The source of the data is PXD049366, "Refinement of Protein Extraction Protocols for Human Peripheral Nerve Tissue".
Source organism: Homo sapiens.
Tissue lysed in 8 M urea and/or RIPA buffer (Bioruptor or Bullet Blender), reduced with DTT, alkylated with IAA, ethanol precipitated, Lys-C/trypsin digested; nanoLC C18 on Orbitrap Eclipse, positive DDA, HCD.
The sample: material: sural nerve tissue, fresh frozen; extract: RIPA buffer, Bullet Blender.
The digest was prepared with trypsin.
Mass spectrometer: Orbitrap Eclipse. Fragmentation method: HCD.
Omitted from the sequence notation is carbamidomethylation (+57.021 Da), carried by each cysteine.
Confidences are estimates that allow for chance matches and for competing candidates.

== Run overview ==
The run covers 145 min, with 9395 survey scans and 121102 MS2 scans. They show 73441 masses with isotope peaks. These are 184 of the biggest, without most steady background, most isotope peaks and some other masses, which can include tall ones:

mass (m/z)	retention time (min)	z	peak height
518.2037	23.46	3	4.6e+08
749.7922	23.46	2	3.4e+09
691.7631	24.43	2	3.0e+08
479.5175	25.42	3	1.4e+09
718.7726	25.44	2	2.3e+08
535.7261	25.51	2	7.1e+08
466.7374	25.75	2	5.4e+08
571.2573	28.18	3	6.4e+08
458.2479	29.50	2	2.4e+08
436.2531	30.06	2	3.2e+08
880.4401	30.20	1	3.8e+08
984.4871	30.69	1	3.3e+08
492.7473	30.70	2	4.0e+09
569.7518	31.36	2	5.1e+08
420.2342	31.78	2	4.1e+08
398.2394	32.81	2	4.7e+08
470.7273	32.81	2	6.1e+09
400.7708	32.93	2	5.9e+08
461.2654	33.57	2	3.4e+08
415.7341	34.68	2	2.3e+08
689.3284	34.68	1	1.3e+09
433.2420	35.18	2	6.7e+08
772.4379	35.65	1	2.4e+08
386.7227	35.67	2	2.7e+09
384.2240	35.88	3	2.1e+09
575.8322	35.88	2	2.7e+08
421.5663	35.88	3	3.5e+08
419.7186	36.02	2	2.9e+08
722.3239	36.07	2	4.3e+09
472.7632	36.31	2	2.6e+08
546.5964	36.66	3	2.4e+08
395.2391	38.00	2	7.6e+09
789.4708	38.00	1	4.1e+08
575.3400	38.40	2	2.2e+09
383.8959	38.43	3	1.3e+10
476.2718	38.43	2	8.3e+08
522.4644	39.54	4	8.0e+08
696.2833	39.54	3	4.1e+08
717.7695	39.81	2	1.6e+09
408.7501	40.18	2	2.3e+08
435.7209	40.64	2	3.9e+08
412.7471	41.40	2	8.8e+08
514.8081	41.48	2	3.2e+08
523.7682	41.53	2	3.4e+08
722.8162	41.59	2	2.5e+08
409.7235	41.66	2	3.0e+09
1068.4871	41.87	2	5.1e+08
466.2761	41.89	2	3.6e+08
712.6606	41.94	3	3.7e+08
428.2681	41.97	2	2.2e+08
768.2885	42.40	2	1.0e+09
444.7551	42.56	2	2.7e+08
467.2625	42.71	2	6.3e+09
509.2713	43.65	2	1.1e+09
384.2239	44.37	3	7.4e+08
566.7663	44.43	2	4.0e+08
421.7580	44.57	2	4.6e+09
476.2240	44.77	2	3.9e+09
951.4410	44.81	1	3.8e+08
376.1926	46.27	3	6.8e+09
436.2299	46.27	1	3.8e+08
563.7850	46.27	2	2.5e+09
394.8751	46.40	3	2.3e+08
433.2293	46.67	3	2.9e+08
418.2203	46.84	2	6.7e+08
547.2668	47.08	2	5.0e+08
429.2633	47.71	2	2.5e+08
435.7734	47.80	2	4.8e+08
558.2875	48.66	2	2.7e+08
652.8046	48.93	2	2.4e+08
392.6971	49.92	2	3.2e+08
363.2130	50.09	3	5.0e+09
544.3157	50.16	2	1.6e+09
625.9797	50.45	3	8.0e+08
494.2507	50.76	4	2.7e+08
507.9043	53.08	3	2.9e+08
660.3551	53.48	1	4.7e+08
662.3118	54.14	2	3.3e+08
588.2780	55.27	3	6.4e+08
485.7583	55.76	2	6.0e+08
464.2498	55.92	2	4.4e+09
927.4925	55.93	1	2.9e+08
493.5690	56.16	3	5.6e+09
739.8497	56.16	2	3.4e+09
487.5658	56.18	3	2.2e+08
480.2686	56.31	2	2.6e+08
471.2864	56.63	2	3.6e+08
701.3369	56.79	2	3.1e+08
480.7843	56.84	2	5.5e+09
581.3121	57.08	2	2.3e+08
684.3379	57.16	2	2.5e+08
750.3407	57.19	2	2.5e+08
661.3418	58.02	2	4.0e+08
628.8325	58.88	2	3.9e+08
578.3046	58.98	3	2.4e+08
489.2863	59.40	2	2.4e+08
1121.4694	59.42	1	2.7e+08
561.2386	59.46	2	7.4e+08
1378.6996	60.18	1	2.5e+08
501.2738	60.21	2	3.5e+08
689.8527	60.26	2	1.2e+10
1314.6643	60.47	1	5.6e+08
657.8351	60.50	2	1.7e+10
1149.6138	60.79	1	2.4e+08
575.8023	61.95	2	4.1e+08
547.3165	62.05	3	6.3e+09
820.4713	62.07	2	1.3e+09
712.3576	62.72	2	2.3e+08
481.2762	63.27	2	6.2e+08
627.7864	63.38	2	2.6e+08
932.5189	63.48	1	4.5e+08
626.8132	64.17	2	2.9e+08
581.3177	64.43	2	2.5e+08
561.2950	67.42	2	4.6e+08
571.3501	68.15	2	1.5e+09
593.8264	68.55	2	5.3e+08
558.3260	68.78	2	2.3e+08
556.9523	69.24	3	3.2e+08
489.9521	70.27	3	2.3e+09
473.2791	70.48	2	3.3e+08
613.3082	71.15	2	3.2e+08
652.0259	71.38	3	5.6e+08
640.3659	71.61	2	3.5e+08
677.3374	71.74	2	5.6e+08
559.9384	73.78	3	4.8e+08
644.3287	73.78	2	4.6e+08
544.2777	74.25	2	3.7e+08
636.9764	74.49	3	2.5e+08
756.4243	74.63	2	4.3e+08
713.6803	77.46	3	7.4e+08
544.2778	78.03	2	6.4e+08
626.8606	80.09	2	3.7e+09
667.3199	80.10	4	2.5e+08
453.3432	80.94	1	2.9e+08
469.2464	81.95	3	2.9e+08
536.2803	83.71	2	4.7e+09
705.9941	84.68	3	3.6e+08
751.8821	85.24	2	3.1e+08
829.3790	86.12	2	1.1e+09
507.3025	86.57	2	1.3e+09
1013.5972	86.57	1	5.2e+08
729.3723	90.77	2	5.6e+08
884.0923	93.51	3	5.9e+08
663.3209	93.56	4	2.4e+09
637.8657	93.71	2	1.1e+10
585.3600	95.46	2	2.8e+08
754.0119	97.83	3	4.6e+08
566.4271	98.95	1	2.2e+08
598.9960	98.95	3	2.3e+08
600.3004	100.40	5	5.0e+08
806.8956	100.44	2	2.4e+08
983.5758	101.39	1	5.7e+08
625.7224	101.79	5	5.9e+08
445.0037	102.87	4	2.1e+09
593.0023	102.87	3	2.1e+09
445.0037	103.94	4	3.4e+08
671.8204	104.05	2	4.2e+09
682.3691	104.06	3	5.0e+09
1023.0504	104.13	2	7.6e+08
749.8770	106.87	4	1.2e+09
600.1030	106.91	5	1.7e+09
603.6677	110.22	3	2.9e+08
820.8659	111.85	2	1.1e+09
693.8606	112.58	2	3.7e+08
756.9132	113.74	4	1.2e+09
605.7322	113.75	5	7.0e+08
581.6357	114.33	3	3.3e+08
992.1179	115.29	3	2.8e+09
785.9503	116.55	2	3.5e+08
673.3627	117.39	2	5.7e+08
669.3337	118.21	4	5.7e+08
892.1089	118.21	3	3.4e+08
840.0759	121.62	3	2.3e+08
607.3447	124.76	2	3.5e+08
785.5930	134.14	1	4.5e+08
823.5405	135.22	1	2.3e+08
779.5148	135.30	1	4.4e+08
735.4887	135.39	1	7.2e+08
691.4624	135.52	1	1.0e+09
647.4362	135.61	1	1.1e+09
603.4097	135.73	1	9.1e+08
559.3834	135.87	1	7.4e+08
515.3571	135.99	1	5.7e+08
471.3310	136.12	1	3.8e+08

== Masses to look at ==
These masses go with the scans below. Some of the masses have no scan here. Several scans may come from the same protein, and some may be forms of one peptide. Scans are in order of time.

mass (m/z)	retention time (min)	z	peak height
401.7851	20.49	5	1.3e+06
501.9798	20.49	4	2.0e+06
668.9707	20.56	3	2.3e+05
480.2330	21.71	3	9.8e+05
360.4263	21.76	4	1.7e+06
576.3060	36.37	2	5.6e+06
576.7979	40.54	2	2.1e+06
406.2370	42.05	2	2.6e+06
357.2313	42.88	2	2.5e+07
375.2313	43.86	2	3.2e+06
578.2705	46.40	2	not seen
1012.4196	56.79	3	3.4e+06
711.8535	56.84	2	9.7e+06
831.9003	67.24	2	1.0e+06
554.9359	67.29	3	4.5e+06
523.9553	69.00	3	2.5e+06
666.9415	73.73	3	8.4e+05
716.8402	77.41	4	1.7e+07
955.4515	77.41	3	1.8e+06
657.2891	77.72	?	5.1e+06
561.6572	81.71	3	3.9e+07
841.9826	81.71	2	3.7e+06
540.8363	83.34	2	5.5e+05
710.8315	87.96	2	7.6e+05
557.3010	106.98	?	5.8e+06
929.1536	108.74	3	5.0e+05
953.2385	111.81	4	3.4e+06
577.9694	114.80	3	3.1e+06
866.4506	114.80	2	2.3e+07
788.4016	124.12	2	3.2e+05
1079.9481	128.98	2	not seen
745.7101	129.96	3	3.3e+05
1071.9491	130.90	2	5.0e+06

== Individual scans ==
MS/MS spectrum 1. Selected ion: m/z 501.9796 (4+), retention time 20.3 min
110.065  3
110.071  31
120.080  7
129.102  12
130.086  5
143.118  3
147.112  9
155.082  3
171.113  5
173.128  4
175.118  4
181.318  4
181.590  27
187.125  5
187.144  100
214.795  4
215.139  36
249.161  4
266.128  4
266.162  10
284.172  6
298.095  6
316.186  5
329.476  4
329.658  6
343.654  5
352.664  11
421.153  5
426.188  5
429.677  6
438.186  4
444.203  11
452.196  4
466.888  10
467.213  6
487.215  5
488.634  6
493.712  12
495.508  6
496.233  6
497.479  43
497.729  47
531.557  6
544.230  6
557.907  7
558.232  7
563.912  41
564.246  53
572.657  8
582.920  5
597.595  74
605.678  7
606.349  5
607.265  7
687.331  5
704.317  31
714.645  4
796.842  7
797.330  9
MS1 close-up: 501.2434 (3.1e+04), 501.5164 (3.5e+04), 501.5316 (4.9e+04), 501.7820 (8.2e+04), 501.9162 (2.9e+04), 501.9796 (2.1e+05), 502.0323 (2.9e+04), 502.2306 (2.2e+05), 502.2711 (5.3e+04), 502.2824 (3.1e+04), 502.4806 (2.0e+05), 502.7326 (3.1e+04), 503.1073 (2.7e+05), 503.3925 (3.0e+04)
Suggested sequence: TLTPGGHAEHDGQPYCHK (90%)
Protein: Cysteine-rich protein 2 (CRIP2, P52943)
Fragment matches:
147.112,y1
284.172,y2
444.203,y3
607.265,y4
704.317,y5
352.664,y5++
796.842,y14++
531.557,y14+++
563.912,y15+++
597.595,y16+++
215.139,b2
316.186,b3
466.888,b14+++
129.102,y1-H2O
130.086,y1-NH3
266.162,y2-H2O
493.712,y8-H2O++
187.144,a2
497.479,parent-H2O++++
497.729,parent-NH3++++
155.082,int(PG)
266.128,int(GHA)
298.095,int(CH)
421.153,int(PYC)
110.071,H immonium
564.246,y15+++ 13C

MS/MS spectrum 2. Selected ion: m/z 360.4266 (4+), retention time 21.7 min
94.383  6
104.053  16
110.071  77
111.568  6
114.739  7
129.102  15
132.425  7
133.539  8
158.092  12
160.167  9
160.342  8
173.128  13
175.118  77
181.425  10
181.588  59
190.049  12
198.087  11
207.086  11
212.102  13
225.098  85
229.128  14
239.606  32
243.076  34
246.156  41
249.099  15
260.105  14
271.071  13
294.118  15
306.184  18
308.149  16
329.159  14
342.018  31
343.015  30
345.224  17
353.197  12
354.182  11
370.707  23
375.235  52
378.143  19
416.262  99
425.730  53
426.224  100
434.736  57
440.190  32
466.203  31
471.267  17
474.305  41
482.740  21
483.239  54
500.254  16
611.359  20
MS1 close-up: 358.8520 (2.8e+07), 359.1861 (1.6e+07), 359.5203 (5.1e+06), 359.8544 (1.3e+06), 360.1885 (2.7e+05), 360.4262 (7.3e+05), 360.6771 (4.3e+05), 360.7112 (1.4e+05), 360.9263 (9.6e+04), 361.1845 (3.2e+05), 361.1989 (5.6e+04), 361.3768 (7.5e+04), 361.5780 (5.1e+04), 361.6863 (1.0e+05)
Suggested sequence: SHSQMQEHVSLR (99%)
Protein: Collagen alpha-1(VI) chain (COL6A1, P12109)
Fragment matches:
175.118,y1
375.235,y3
474.305,y4
611.359,y5
306.184,y5++
370.707,y6++
434.736,y7++
500.254,y8++
225.098,b2
440.190,b4
158.092,y1-NH3
425.730,y7-H2O++
426.224,y7-NH3++
207.086,b2-H2O
294.118,b3-H2O
260.105,int(QM)
104.053,M immonium
110.071,H immonium

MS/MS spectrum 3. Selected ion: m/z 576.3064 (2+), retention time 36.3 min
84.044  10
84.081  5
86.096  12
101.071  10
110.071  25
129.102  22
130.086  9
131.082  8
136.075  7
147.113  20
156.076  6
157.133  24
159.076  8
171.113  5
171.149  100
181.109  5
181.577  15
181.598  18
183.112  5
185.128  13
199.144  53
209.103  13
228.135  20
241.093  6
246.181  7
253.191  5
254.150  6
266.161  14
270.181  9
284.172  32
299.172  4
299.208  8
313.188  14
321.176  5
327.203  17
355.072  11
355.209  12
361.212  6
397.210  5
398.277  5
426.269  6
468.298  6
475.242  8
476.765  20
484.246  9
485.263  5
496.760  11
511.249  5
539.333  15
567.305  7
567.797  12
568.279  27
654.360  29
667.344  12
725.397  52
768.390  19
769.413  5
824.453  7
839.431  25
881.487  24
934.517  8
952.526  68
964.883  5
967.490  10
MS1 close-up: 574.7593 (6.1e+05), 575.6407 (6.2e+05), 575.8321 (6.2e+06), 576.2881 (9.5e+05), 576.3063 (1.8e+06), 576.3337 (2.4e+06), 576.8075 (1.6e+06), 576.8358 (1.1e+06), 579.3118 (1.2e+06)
Suggested sequence: ALQATVGNSYK (99%)
Protein: Lysosome-associated membrane glycoprotein 1 (LAMP1, P11279)
Fragment matches:
147.113,y1
397.210,y3
511.249,y4
568.279,y5
667.344,y6
768.390,y7
839.431,y8
967.490,y9
484.246,y9++
185.128,b2
313.188,b3
485.263,b5
129.102,y1-H2O
130.086,y1-NH3
475.242,y9-H2O++
157.133,a2
567.305,parent-H2O++
567.797,parent-NH3++
84.044,Q-NH3 immonium
84.081,K-NH3 immonium
86.096,L/I immonium
101.071,Q immonium
136.075,Y immonium

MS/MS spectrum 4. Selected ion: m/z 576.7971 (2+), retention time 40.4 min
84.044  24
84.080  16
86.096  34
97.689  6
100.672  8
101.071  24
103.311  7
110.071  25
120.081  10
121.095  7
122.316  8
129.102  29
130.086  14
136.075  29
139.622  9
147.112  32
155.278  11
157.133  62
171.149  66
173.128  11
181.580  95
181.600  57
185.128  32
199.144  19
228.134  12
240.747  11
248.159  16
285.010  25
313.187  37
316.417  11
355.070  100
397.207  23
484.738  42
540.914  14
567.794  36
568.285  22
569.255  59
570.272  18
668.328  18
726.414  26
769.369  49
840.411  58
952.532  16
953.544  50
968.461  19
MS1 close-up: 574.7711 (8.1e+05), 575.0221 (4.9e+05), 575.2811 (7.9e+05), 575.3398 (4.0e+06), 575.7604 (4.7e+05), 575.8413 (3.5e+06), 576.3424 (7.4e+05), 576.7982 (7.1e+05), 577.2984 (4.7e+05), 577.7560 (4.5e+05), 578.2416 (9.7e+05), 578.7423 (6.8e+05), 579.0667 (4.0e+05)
Relative to scan 3, the neutral mass is about 0.98 Da heavier. Shared peaks include that scan's b2, b3, y1 and y3. Shifted by that mass: that scan's y5 to 569.255, y6 to 668.328, y7 to 769.369, y8 to 840.411, y9 to 968.461.
Suggested sequence: ALQATVGN(deam)SYK (98%)
Protein: Lysosome-associated membrane glycoprotein 1 (LAMP1, P11279)
Fragment matches:
147.112,y1
397.207,y3
569.255,y5
668.328,y6
769.369,y7
840.411,y8
968.461,y9
484.738,y9++
185.128,b2
313.187,b3
129.102,y1-H2O
130.086,y1-NH3
157.133,a2
567.794,parent-H2O++
568.285,parent-NH3++
84.044,Q-NH3 immonium
84.080,K-NH3 immonium
86.096,L/I immonium
101.071,Q immonium
136.075,Y immonium

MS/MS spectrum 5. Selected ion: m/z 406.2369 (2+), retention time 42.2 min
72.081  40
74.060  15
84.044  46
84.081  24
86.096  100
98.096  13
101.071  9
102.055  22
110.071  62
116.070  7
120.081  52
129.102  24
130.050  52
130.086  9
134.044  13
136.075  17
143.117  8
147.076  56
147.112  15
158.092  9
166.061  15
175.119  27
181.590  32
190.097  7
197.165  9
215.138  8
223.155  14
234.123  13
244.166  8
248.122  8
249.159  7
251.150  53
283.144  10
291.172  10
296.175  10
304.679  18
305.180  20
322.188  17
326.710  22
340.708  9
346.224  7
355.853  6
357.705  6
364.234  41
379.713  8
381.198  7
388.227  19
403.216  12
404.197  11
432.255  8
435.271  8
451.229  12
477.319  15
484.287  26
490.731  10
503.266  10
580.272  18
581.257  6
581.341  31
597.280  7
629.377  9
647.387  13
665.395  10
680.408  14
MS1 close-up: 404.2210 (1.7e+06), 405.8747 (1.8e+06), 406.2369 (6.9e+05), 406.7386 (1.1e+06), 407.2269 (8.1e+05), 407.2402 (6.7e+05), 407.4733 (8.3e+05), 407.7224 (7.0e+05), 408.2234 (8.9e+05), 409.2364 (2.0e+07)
Suggested sequence: IHLISTQ (95%)
Protein: Fibrinogen gamma chain (FGG, P02679)
Fragment matches:
147.076,y1
248.122,y2
251.150,b2
364.234,b3
477.319,b4
665.395,b6
130.050,y1-NH3
346.224,b3-H2O
647.387,b6-H2O
223.155,a2
74.060,T immonium
84.044,Q-NH3 immonium
86.096,L/I immonium
101.071,Q immonium
110.071,H immonium

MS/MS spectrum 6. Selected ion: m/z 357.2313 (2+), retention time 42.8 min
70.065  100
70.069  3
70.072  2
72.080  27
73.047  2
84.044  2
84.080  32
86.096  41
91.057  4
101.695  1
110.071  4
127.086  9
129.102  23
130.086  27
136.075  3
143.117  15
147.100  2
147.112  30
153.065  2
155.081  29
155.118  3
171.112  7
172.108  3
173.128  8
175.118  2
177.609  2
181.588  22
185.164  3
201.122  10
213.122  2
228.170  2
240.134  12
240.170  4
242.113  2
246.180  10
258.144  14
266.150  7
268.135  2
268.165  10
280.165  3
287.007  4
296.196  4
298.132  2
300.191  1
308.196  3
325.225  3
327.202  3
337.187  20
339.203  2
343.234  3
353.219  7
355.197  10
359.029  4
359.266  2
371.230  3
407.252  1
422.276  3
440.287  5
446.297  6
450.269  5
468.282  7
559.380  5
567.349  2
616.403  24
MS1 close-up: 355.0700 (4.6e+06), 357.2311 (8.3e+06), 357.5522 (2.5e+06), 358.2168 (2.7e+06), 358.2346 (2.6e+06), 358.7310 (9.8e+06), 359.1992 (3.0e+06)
Suggested sequence: PGLSLVK (99%)
Protein: Collagen alpha-1(VI) chain (COL6A1, P12109)
Fragment matches:
147.112,y1
246.180,y2
359.266,y3
446.297,y4
559.380,y5
616.403,y6
155.081,b2
268.165,b3
355.197,b4
468.282,b5
567.349,b6
129.102,y1-H2O
130.086,y1-NH3
228.170,y2-H2O
300.191,y6-NH3++
337.187,b4-H2O
450.269,b5-H2O
127.086,a2
240.170,a3
327.202,a4
440.287,a5
143.117,int(GL-CO)
171.112,int(GL)
173.128,int(LS-CO)
201.122,int(LS)
240.134,int(GLS-H2O)
258.144,int(GLS)
371.230,int(GLSL)
70.065,P immonium
72.080,V immonium
84.080,K-NH3 immonium
86.096,L/I immonium

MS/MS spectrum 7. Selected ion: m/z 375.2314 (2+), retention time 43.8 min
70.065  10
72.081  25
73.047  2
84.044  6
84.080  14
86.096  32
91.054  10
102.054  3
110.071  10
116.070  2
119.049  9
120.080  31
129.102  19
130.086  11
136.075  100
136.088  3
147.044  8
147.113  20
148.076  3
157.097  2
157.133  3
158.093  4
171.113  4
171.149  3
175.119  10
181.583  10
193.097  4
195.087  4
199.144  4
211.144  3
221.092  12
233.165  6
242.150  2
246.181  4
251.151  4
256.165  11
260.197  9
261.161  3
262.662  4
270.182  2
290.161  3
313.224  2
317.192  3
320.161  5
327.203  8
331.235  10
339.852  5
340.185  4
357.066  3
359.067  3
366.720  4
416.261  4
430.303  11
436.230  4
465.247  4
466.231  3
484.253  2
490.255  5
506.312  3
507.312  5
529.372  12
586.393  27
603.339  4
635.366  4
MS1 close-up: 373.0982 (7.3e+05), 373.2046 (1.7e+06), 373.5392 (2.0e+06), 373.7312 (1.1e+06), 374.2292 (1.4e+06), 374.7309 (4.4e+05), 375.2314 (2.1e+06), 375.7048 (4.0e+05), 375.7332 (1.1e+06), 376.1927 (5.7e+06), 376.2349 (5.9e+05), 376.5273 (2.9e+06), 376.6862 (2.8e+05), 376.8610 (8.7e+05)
Suggested sequence: YGVVALK (99%)
Protein: Collagen alpha-3(VI) chain (COL6A3, P12111)
Fragment matches:
147.113,y1
260.197,y2
331.235,y3
430.303,y4
529.372,y5
586.393,y6
221.092,b2
320.161,b3
129.102,y1-H2O
130.086,y1-NH3
313.224,y3-H2O
193.097,a2
366.720,parent-NH3++
157.097,int(GV)
171.113,int(VA)
171.149,int(VV-CO)
199.144,int(VV)
256.165,int(GVV)
270.182,int(VVA)
327.203,int(GVVA)
72.081,V immonium
84.080,K-NH3 immonium
86.096,L/I immonium
136.075,Y immonium

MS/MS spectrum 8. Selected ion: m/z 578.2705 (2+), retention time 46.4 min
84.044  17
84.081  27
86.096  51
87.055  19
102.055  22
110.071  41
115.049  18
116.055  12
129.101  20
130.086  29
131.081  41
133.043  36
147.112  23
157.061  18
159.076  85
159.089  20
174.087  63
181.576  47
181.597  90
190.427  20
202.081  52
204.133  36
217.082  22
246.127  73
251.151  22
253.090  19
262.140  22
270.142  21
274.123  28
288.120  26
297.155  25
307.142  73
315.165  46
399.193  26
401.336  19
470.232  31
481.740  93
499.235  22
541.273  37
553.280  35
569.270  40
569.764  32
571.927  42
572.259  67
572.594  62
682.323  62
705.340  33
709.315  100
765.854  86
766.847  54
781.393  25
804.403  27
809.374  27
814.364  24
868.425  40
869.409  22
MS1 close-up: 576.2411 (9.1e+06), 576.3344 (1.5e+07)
Suggested sequence: TGESVEFVCK (99%)
Protein: Complement factor H (CFH, P08603)
Fragment matches:
147.112,y1
307.142,y2
553.280,y4
682.323,y5
781.393,y6
868.425,y7
499.235,y8++
159.076,b2
288.120,b3
129.101,y1-H2O
130.086,y1-NH3
131.081,a2
569.270,parent-H2O++
569.764,parent-NH3++
84.044,E-H2O immonium
84.081,K-NH3 immonium
102.055,E immonium
133.043,C(cam) immonium

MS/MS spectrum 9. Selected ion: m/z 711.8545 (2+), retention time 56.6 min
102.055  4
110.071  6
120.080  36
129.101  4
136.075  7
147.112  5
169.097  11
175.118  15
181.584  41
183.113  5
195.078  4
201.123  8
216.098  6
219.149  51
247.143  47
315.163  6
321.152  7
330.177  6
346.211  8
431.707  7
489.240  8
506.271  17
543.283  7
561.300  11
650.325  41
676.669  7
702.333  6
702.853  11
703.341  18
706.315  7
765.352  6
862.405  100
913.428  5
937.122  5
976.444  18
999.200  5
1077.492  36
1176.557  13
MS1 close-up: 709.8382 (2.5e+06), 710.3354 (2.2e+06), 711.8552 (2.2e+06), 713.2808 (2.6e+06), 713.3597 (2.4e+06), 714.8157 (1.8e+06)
Suggested sequence: VFVTNPDGSPAYR (99%)
Protein: Complement C3 (C3, P01024)
Fragment matches:
175.118,y1
506.271,y4
650.325,y6
765.352,y7
862.405,y8
431.707,y8++
976.444,y9
1077.492,y10
1176.557,y11
247.143,b2
346.211,b3
561.300,b5
321.152,y2-NH3
489.240,y4-NH3
219.149,a2
702.853,parent-H2O++
703.341,parent-NH3++
169.097,int(PA)
183.113,int(VT-H2O)
201.123,int(VT)
216.098,int(TN)
315.163,int(VTN)
120.080,F immonium
136.075,Y immonium

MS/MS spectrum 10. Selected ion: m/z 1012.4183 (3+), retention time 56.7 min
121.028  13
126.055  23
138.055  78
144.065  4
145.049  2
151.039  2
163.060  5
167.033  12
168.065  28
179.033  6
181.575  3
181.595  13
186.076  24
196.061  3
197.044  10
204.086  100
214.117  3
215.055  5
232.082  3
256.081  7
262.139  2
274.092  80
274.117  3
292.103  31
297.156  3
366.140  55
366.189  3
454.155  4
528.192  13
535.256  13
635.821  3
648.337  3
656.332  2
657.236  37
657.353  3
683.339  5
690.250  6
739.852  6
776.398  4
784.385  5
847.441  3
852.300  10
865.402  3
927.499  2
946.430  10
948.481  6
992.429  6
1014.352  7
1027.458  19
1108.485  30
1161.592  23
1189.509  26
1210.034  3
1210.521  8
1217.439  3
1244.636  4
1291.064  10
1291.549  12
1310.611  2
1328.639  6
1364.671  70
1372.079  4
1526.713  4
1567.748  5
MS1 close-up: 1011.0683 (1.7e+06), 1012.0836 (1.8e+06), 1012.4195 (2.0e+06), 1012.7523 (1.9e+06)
Suggested sequence: N(HexNAc3Hex6NeuAc1)VTAQICIDK selected as M+1 (90%)
Protein: Collagen alpha-1(VI) chain (COL6A1, P12109)
Fragment matches:
262.139,y2
535.256,y4
648.337,y5
776.398,y6
847.441,y7
948.481,y8
214.117,b2
297.156,b3-H2O
138.055,HexNAc fragment
144.065,HexNAc fragment
168.065,HexNAc-2H2O
186.076,HexNAc-H2O
204.086,HexNAc
274.092,NeuAc-H2O
292.103,NeuAc
366.140,HexHexNAc
528.192,Hex2HexNAc
657.236,HexHexNAcNeuAc
784.385,Y2++
865.402,Y3++
946.430,Y4++
1027.458,Y5++
1161.592,Y0
1364.671,Y1
1567.748,Y2

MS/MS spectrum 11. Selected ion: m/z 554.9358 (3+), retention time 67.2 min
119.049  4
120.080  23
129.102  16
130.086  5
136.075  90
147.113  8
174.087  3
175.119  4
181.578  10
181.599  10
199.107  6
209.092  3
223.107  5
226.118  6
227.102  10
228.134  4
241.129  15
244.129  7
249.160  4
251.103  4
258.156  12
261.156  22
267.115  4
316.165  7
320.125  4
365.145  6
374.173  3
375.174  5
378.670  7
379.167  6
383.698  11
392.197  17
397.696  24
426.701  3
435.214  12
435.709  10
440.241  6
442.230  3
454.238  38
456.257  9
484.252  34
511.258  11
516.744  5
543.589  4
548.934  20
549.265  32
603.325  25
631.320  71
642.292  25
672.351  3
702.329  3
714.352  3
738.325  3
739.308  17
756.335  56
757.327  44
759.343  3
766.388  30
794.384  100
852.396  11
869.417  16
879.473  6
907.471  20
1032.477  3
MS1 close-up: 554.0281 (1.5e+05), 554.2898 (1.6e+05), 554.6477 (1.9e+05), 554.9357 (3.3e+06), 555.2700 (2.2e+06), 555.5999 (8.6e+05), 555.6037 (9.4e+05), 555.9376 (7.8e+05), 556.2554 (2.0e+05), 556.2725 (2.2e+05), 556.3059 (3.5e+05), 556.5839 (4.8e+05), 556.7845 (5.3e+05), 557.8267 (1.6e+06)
Suggested sequence: TRPEFYLNSYMNK (99%)
Protein: Collagen alpha-3(VI) chain (COL6A3, P12111)
Fragment matches:
147.113,y1
261.156,y2
392.197,y3
642.292,y5
756.335,y6
378.670,y6++
869.417,y7
435.214,y7++
1032.477,y8
516.744,y8++
258.156,b2
484.252,b4
631.320,b5
316.165,b5++
794.384,b6
397.696,b6++
907.471,b7
454.238,b7++
511.258,b8++
129.102,y1-H2O
130.086,y1-NH3
244.129,y2-NH3
375.174,y3-NH3
738.325,y6-H2O
739.308,y6-NH3
852.396,y7-NH3
426.701,y7-NH3++
241.129,b2-NH3
456.257,a4
603.325,a5
766.388,a6
879.473,a7
548.934,parent-H2O+++
549.265,parent-NH3+++
199.107,int(PE-CO)
209.092,int(PE-H2O)
223.107,int(SY-CO)
227.102,int(PE)
228.134,int(LN)
251.103,int(SY)
365.145,int(NSY)
374.173,int(PEF)
120.080,F immonium
136.075,Y immonium

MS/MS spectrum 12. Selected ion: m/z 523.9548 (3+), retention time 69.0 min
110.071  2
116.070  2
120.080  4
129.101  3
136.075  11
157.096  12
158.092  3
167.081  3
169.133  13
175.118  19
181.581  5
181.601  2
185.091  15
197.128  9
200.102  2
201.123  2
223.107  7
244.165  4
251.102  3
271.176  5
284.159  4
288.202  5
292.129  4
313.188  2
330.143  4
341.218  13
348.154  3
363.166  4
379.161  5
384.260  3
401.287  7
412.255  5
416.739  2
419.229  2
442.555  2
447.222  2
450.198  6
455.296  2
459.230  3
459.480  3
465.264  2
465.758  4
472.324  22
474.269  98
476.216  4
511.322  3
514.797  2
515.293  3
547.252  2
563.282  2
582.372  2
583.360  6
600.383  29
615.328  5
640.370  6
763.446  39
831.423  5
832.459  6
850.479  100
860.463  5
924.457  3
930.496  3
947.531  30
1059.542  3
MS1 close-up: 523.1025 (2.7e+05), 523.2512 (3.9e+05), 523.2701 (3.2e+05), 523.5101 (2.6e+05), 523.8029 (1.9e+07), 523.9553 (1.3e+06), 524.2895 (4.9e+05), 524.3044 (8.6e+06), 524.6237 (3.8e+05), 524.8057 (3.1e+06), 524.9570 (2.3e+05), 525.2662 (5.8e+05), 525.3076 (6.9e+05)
Suggested sequence: KPFSIEEVEVAPPK (90%)
Protein: Alcohol dehydrogenase 1C (ADH1C, P00326) (or a close relative)
Fragment matches:
244.165,y2
341.218,y3
412.255,y4
511.322,y5
640.370,y6
831.423,b7
930.496,b8
465.758,b8++
1059.542,b9
615.328,b11++
129.101,y1-H2O
850.479,y8-H2O
120.080,F immonium

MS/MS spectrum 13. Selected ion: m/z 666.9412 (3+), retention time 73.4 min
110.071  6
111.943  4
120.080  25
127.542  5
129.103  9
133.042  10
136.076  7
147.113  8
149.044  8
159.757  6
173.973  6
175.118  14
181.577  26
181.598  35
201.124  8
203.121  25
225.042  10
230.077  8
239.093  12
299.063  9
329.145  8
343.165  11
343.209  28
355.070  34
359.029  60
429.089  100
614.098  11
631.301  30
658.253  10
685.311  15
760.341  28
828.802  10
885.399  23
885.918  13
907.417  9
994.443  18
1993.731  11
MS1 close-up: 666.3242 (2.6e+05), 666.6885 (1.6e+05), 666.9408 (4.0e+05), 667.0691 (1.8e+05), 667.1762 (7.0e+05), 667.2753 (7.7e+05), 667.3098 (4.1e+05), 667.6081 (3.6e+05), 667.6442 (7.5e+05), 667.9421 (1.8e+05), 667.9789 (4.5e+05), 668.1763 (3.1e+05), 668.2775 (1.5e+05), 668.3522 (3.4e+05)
Suggested sequence: NN(deam)VEQVCCSFECQPAR (60%); else N(deam)NVEQVCCSFECQPAR (40%)
Too few site-determining ions to place the modification firmly.
Protein: Collagen alpha-1(VI) chain (COL6A1, P12109)
Fragment matches (first sequence):
175.118,y1
343.209,y3
631.301,y5
760.341,y6
907.417,y7
994.443,y8
230.077,b2
329.145,b3
685.311,b6
120.080,F immonium
133.042,C(cam) immonium

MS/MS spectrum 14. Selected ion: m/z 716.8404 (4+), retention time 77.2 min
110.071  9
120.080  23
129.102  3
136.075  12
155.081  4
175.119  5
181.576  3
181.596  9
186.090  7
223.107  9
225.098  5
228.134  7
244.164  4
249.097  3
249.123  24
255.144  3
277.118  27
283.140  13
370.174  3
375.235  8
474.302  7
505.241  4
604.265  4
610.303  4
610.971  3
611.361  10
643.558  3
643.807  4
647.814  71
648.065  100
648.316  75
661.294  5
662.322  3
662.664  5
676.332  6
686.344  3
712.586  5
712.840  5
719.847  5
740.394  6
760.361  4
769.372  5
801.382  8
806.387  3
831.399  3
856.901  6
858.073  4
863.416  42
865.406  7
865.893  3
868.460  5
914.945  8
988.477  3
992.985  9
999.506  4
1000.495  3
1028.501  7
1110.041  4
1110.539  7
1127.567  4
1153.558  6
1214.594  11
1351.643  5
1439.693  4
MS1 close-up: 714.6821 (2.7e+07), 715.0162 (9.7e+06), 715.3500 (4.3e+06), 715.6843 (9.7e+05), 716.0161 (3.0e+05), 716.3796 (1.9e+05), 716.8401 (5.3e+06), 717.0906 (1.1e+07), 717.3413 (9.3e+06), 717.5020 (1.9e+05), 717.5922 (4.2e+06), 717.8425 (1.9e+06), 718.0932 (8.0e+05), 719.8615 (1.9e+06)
Relative to scan 2, this peptide measures about 1425.66 Da heavier. The peaks in common include that scan's y1, y3, y4 and y5.
Suggested sequence: FEPGQSYAGVVQYSHSQMQEHVSLR (99%)
Protein: Collagen alpha-1(VI) chain (COL6A1, P12109)
Fragment matches:
175.119,y1
375.235,y3
474.302,y4
611.361,y5
740.394,y6
868.460,y7
999.506,y8
1127.567,y9
1214.594,y10
1351.643,y11
676.332,y11++
719.847,y12++
801.382,y13++
865.406,y14++
914.945,y15++
610.303,y15+++
992.985,y17++
662.322,y17+++
1028.501,y18++
1110.041,y19++
1153.558,y20++
769.372,y20+++
863.416,y23+++
647.814,y23++++
277.118,b2
1110.539,y9-NH3
856.901,y14-NH3++
249.123,a2
712.586,parent-NH3++++
155.081,int(PG)
225.098,int(SH)
228.134,int(VQ)
283.140,int(PGQ)
370.174,int(PGQS)
110.071,H immonium
120.080,F immonium
136.075,Y immonium
648.065,y23++++ 13C
648.316,y23++++ 13C2
712.840,parent-NH3++++ 13C

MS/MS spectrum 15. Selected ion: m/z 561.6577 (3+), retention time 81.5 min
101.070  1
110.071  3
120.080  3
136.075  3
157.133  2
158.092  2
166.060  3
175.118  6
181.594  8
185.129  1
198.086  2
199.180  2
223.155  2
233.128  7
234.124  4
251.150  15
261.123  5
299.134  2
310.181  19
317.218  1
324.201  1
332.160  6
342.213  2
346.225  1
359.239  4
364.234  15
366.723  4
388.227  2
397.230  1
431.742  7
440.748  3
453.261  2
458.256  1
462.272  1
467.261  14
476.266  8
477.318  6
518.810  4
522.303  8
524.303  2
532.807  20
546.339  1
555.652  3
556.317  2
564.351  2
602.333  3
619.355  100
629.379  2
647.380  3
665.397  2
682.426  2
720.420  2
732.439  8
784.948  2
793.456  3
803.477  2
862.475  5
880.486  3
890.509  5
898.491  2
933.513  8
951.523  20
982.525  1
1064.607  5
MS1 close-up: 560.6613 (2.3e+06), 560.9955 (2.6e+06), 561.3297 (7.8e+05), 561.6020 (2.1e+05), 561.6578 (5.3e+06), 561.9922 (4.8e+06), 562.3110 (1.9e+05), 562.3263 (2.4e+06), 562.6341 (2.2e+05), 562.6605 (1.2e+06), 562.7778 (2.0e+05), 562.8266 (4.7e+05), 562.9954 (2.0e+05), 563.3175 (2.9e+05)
Compared with scan 5, the neutral mass is about 871.49 Da heavier. Recurring here: that scan's b2, b3, b4 and b6.
Suggested sequence: IHLISTQSAIPYALR (99%)
Protein: Fibrinogen gamma chain (FGG, P02679)
Fragment matches:
175.118,y1
359.239,y3
522.303,y4
619.355,y5
310.181,y5++
732.439,y6
366.723,y6++
803.477,y7
890.509,y8
251.150,b2
364.234,b3
477.318,b4
564.351,b5
665.397,b6
793.456,b7
397.230,b7++
880.486,b8
440.748,b8++
951.523,b9
476.266,b9++
1064.607,b10
532.807,b10++
158.092,y1-NH3
342.213,y3-NH3
602.333,y5-NH3
346.225,b3-H2O
546.339,b5-H2O
647.380,b6-H2O
388.227,b7-H2O++
862.475,b8-H2O
431.742,b8-H2O++
933.513,b9-H2O
467.261,b9-H2O++
223.155,a2
555.652,parent-H2O+++
157.133,int(AI-CO)
185.129,int(AI)
233.128,int(PY-CO)
261.123,int(PY)
332.160,int(PYA)
101.070,Q immonium
110.071,H immonium
136.075,Y immonium

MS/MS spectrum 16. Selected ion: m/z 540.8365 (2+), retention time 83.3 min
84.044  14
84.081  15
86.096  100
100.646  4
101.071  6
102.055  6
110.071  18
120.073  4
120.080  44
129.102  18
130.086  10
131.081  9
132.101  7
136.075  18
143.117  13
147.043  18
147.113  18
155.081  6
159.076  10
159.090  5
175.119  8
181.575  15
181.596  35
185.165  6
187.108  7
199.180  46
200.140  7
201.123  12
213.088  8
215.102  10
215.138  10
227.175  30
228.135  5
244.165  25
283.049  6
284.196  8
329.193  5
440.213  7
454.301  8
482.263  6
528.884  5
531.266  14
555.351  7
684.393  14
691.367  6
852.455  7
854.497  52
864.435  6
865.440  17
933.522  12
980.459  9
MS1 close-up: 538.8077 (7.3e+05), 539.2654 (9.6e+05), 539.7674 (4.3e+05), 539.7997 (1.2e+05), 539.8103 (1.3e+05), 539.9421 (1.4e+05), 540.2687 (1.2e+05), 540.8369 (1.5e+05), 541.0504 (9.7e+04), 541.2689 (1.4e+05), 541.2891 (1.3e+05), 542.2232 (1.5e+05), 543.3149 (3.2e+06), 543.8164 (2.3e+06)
Suggested sequence: LLGIETPLPK (99%)
Protein: Intercellular adhesion molecule 1 (ICAM1, P05362)
Fragment matches:
147.113,y1
244.165,y2
454.301,y4
555.351,y5
684.393,y6
854.497,y8
227.175,b2
284.196,b3
129.102,y1-H2O
130.086,y1-NH3
199.180,a2
84.044,E-H2O immonium
84.081,K-NH3 immonium
86.096,L/I immonium
102.055,E immonium

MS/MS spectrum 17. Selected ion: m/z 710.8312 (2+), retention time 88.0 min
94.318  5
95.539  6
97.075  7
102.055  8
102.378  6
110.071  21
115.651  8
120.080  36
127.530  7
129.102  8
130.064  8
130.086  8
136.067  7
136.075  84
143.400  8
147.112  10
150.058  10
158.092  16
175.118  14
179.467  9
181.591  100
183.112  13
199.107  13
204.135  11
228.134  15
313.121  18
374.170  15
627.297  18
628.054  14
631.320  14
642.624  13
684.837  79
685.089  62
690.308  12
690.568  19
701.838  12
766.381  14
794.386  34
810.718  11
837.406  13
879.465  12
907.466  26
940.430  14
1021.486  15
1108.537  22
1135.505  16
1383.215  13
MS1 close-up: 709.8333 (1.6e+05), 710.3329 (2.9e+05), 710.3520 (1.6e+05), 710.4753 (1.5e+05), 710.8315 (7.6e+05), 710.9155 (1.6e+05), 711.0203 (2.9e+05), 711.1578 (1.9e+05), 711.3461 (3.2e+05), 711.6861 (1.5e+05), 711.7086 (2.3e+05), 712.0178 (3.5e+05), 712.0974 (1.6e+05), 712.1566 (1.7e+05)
Relative to scan 11, the neutral mass is about 242.14 Da lighter. Recurring here: scan 11's b5, b6 and b7. Moved by the same mass: that scan's y3 to 150.058 (y1 here).
Suggested sequence: TRPEFYLNSYM (99%)
Protein: Collagen alpha-3(VI) chain (COL6A3, P12111)
Fragment matches:
150.058,y1
313.121,y2
631.320,b5
794.386,b6
907.466,b7
1108.537,b9
627.297,b10-H2O++
374.170,int(PEF)
102.055,E immonium
120.080,F immonium
136.075,Y immonium

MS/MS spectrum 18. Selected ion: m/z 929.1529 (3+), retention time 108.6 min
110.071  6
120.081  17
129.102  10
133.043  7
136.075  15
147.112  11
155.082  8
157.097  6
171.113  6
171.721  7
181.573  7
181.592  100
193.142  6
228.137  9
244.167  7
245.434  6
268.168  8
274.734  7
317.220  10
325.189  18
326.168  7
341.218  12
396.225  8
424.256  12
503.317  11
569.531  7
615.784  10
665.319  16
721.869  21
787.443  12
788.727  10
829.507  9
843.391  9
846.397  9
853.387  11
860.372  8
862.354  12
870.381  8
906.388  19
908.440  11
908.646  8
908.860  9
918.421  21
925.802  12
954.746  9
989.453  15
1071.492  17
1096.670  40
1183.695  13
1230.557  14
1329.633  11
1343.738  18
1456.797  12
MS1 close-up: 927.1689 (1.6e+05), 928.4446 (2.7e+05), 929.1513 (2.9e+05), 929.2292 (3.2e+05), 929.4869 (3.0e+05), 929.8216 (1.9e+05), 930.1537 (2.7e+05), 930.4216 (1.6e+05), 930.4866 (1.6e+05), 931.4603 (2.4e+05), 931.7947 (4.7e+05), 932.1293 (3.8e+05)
Suggested sequence: SDTQ(deam)RDTTPLNVLCSPGIQVVSVGIK (70%); else SDTQRDTTPLN(deam)VLCSPGIQVVSVGIK (10%)
Too few site-determining ions to place the modification firmly.
Protein: Collagen alpha-1(VI) chain (COL6A1, P12109), if the peptide is right
Fragment matches (first sequence):
147.112,y1
317.220,y3
503.317,y5
829.507,y8
1096.670,y11
1183.695,y12
1343.738,y13
1456.797,y14
906.388,b8
1230.557,b11
615.784,b11++
1329.633,b12
665.319,b12++
721.869,b13++
129.102,y1-H2O
268.168,int(PGI)
325.189,int(PLN)
341.218,int(IQV)
396.225,int(PGIQ)
424.256,int(PLNV)
133.043,C(cam) immonium

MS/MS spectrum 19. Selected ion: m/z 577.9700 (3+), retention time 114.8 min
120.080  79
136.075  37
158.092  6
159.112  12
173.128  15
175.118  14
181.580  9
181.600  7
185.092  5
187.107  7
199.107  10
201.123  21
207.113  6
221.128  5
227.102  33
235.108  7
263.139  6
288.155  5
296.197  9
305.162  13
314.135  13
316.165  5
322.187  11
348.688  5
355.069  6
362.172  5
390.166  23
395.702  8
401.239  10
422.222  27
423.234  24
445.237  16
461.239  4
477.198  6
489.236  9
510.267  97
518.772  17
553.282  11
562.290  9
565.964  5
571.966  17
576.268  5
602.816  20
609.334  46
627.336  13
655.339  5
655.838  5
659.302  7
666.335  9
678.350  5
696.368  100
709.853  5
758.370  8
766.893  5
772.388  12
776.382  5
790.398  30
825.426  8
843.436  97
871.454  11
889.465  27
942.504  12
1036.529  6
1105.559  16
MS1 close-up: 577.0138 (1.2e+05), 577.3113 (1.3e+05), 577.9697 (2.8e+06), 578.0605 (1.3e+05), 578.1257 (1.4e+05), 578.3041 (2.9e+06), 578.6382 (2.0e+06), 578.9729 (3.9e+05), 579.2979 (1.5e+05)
Suggested sequence: ISLSPEYVFSVSTFR (99%)
Protein: Collagen alpha-3(VI) chain (COL6A3, P12111)
Fragment matches:
175.118,y1
322.187,y2
423.234,y3
510.267,y4
609.334,y5
696.368,y6
348.688,y6++
843.436,y7
422.222,y7++
942.504,y8
1105.559,y9
553.282,y9++
666.335,y11++
709.853,y12++
201.123,b2
401.239,b4
627.336,b6
790.398,b7
889.465,b8
1036.529,b9
158.092,y1-NH3
305.162,y2-NH3
678.350,y6-H2O
825.426,y7-H2O
296.197,b3-H2O
772.388,b7-H2O
871.454,b8-H2O
173.128,a2
571.966,parent-H2O+++
159.112,int(SV-CO)
185.092,int(SP)
187.107,int(SV)
199.107,int(PE-CO)
207.113,int(FS-CO)
227.102,int(PE)
235.108,int(FS)
263.139,int(YV)
288.155,int(SLS)
314.135,int(SPE)
390.166,int(PEY)
477.198,int(SPEY)
489.236,int(PEYV)
120.080,F immonium
136.075,Y immonium

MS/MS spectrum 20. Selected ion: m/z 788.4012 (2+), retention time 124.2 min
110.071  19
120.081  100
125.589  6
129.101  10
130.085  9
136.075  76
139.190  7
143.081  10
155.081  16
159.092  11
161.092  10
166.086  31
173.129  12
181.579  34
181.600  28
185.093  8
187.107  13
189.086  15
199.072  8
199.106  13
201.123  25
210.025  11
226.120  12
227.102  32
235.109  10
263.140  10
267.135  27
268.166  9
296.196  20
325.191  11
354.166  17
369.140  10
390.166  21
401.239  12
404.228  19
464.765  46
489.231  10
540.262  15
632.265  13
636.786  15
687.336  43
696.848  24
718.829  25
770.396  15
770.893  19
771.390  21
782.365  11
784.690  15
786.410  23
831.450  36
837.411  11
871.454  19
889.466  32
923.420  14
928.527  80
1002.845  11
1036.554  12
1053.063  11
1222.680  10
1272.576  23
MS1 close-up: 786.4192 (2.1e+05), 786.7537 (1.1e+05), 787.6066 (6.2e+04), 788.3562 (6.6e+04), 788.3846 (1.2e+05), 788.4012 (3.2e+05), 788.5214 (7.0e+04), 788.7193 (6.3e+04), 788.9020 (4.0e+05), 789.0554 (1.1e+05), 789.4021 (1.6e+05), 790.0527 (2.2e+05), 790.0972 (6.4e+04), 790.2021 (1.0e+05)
Compared with scan 19, this peptide measures about 156.10 Da lighter. Shared peaks include scan 19's b2, b4 and b8. Moved by the same mass: scan 19's y2 to 166.086 (y1 here), y3 to 267.135 (y2 here), y4 to 354.166 (y3 here), y6 to 540.262 (y5 here), y7 to 687.336 (y6 here).
Suggested sequence: ISLSPEYVFSVSTF (99%)
Protein: Collagen alpha-3(VI) chain (COL6A3, P12111)
Fragment matches:
166.086,y1
267.135,y2
354.166,y3
540.262,y5
687.336,y6
786.410,y7
201.123,b2
401.239,b4
889.466,b8
296.196,b3-H2O
871.454,b8-H2O
173.129,a2
390.166,int(PEY)
489.231,int(PEYV)
120.081,F immonium
136.075,Y immonium

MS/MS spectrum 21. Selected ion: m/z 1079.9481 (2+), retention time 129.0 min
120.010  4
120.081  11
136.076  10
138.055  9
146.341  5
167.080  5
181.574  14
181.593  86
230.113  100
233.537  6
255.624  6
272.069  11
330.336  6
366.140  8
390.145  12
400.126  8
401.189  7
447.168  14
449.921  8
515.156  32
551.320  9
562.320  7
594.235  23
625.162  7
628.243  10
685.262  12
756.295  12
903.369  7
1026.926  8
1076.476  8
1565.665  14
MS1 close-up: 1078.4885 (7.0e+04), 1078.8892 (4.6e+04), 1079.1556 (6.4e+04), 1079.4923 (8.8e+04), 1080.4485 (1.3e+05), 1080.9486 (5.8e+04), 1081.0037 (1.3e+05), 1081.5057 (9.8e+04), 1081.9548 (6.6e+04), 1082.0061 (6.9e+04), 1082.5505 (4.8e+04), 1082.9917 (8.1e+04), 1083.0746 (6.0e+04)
Suggested sequence: (pyro)-QCQDLGAFTESM(ox)VVFGCPN (99%)
Protein: Complement C3 (C3, P01024)
Fragment matches:
230.113,y2
390.145,y3
447.168,y4
594.235,y5
272.069,b2
400.126,b3
515.156,b4
628.243,b5
685.262,b6
756.295,b7
903.369,b8
1565.665,b14
120.081,F immonium

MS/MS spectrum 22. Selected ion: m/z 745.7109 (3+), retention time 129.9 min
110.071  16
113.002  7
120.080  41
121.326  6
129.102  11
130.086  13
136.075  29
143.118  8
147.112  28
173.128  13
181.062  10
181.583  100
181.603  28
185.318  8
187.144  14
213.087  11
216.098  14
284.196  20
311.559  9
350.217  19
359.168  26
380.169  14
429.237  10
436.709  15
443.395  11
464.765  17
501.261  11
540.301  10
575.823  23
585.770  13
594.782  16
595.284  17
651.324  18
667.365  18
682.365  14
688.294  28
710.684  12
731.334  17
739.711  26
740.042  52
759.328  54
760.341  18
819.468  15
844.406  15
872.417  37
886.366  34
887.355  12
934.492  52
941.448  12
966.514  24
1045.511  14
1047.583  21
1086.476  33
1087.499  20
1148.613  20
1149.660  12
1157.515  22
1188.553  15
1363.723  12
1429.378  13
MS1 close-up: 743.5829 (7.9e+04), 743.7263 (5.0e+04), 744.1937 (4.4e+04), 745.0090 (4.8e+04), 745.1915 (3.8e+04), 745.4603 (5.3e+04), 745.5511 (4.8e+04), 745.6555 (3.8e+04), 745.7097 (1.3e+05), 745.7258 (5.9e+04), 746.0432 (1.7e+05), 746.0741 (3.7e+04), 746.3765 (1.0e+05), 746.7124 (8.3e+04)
Suggested sequence: SRDAEEAISQTIDTIVDMIK (90%)
Protein: Collagen alpha-1(VI) chain (COL6A1, P12109)
Fragment matches:
147.112,y1
819.468,y7
934.492,y8
1047.583,y9
1148.613,y10
1363.723,y12
682.365,y12++
359.168,b3
688.294,b6
759.328,b7
380.169,b7++
872.417,b8
436.709,b8++
1087.499,b10
1188.553,b11
594.782,b11++
651.324,b12++
129.102,y1-H2O
130.086,y1-NH3
941.448,b9-H2O
585.770,b11-H2O++
731.334,a7
739.711,parent-H2O+++
740.042,parent-NH3+++
216.098,int(SQ)
429.237,int(DTIV)
595.284,b11++ 13C

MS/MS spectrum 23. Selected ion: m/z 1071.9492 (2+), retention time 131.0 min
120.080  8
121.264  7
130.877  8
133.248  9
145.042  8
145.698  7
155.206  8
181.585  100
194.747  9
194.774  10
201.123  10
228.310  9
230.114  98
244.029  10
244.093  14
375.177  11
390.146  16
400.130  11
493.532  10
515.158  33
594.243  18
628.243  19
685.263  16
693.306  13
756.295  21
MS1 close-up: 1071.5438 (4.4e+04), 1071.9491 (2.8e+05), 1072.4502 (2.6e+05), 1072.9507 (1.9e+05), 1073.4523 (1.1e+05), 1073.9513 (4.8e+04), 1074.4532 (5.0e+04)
Against scan 21, the neutral mass is about 16.00 Da lighter. Recurring here: that scan's b3, b4, b5, b6, b7, y2, y3 and y5.
Suggested sequence: (pyro)-QCQDLGAFTESMVVFGCPN (99%)
Protein: Complement C3 (C3, P01024)
Fragment matches:
230.114,y2
390.146,y3
594.243,y5
693.306,y6
400.130,b3
515.158,b4
628.243,b5
685.263,b6
756.295,b7
244.093,int(QD)
120.080,F immonium

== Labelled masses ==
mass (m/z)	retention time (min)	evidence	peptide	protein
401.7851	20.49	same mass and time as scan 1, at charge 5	TLTPGGHAEHDGQPYCHK	CRIP2
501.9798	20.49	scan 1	TLTPGGHAEHDGQPYCHK	CRIP2
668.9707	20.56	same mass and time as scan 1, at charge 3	TLTPGGHAEHDGQPYCHK	CRIP2
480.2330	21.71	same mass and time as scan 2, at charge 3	SHSQMQEHVSLR	COL6A1
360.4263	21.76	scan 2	SHSQMQEHVSLR	COL6A1
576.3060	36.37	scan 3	ALQATVGNSYK	LAMP1
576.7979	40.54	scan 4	ALQATVGN(deam)SYK	LAMP1
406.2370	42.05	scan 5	IHLISTQ	FGG
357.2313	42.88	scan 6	PGLSLVK	COL6A1
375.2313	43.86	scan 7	YGVVALK	COL6A3
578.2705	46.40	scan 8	TGESVEFVCK	CFH
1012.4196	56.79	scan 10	N(HexNAc3Hex6NeuAc1)VTAQICIDK selected as M+1	COL6A1
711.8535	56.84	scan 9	VFVTNPDGSPAYR	C3
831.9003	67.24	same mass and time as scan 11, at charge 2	TRPEFYLNSYMNK	COL6A3
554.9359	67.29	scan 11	TRPEFYLNSYMNK	COL6A3
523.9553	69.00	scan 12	KPFSIEEVEVAPPK	ADH1C (or a close relative)
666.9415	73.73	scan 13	NN(deam)VEQVCCSFECQPAR (site uncertain)	COL6A1
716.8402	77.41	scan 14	FEPGQSYAGVVQYSHSQMQEHVSLR	COL6A1
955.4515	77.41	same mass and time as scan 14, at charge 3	FEPGQSYAGVVQYSHSQMQEHVSLR	COL6A1
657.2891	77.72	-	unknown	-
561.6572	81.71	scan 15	IHLISTQSAIPYALR	FGG
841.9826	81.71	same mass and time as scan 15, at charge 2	IHLISTQSAIPYALR	FGG
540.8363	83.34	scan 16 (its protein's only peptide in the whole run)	LLGIETPLPK	ICAM1 (rests on one peptide)
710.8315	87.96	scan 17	TRPEFYLNSYM	COL6A3
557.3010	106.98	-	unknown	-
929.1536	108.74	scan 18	SDTQ(deam)RDTTPLNVLCSPGIQVVSVGIK (uncertain)	COL6A1, if the peptide is right
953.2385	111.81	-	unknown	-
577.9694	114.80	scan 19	ISLSPEYVFSVSTFR	COL6A3
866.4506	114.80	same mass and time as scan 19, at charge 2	ISLSPEYVFSVSTFR	COL6A3
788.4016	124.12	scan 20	ISLSPEYVFSVSTF	COL6A3
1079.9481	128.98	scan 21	(pyro)-QCQDLGAFTESM(ox)VVFGCPN	C3
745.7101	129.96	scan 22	SRDAEEAISQTIDTIVDMIK	COL6A1
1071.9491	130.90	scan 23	(pyro)-QCQDLGAFTESMVVFGCPN	C3

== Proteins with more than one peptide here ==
- Scans 2, 6, 10, 13, 14 and 22: 6 peptides of Collagen alpha-1(VI) chain (COL6A1, P12109). These scans cover residues 221-256, 653-677, 784-790 and 804-813 of its 1028 residues. Scan 18 may belong here too.
- Scans 5 and 15: 2 peptides of Fibrinogen gamma chain (FGG, P02679). These scans cover residues 259-273 of its 453 residues.
- Scans 7, 11, 17, 19 and 20: 5 peptides of Collagen alpha-3(VI) chain (COL6A3, P12111). These scans cover residues 364-370, 1076-1088 and 1381-1395 of its 3177 residues.
- Scans 9, 21 and 23: 2 peptides of Complement C3 (C3, P01024). These scans cover residues 374-386 and 1645-1663 of its 1663 residues.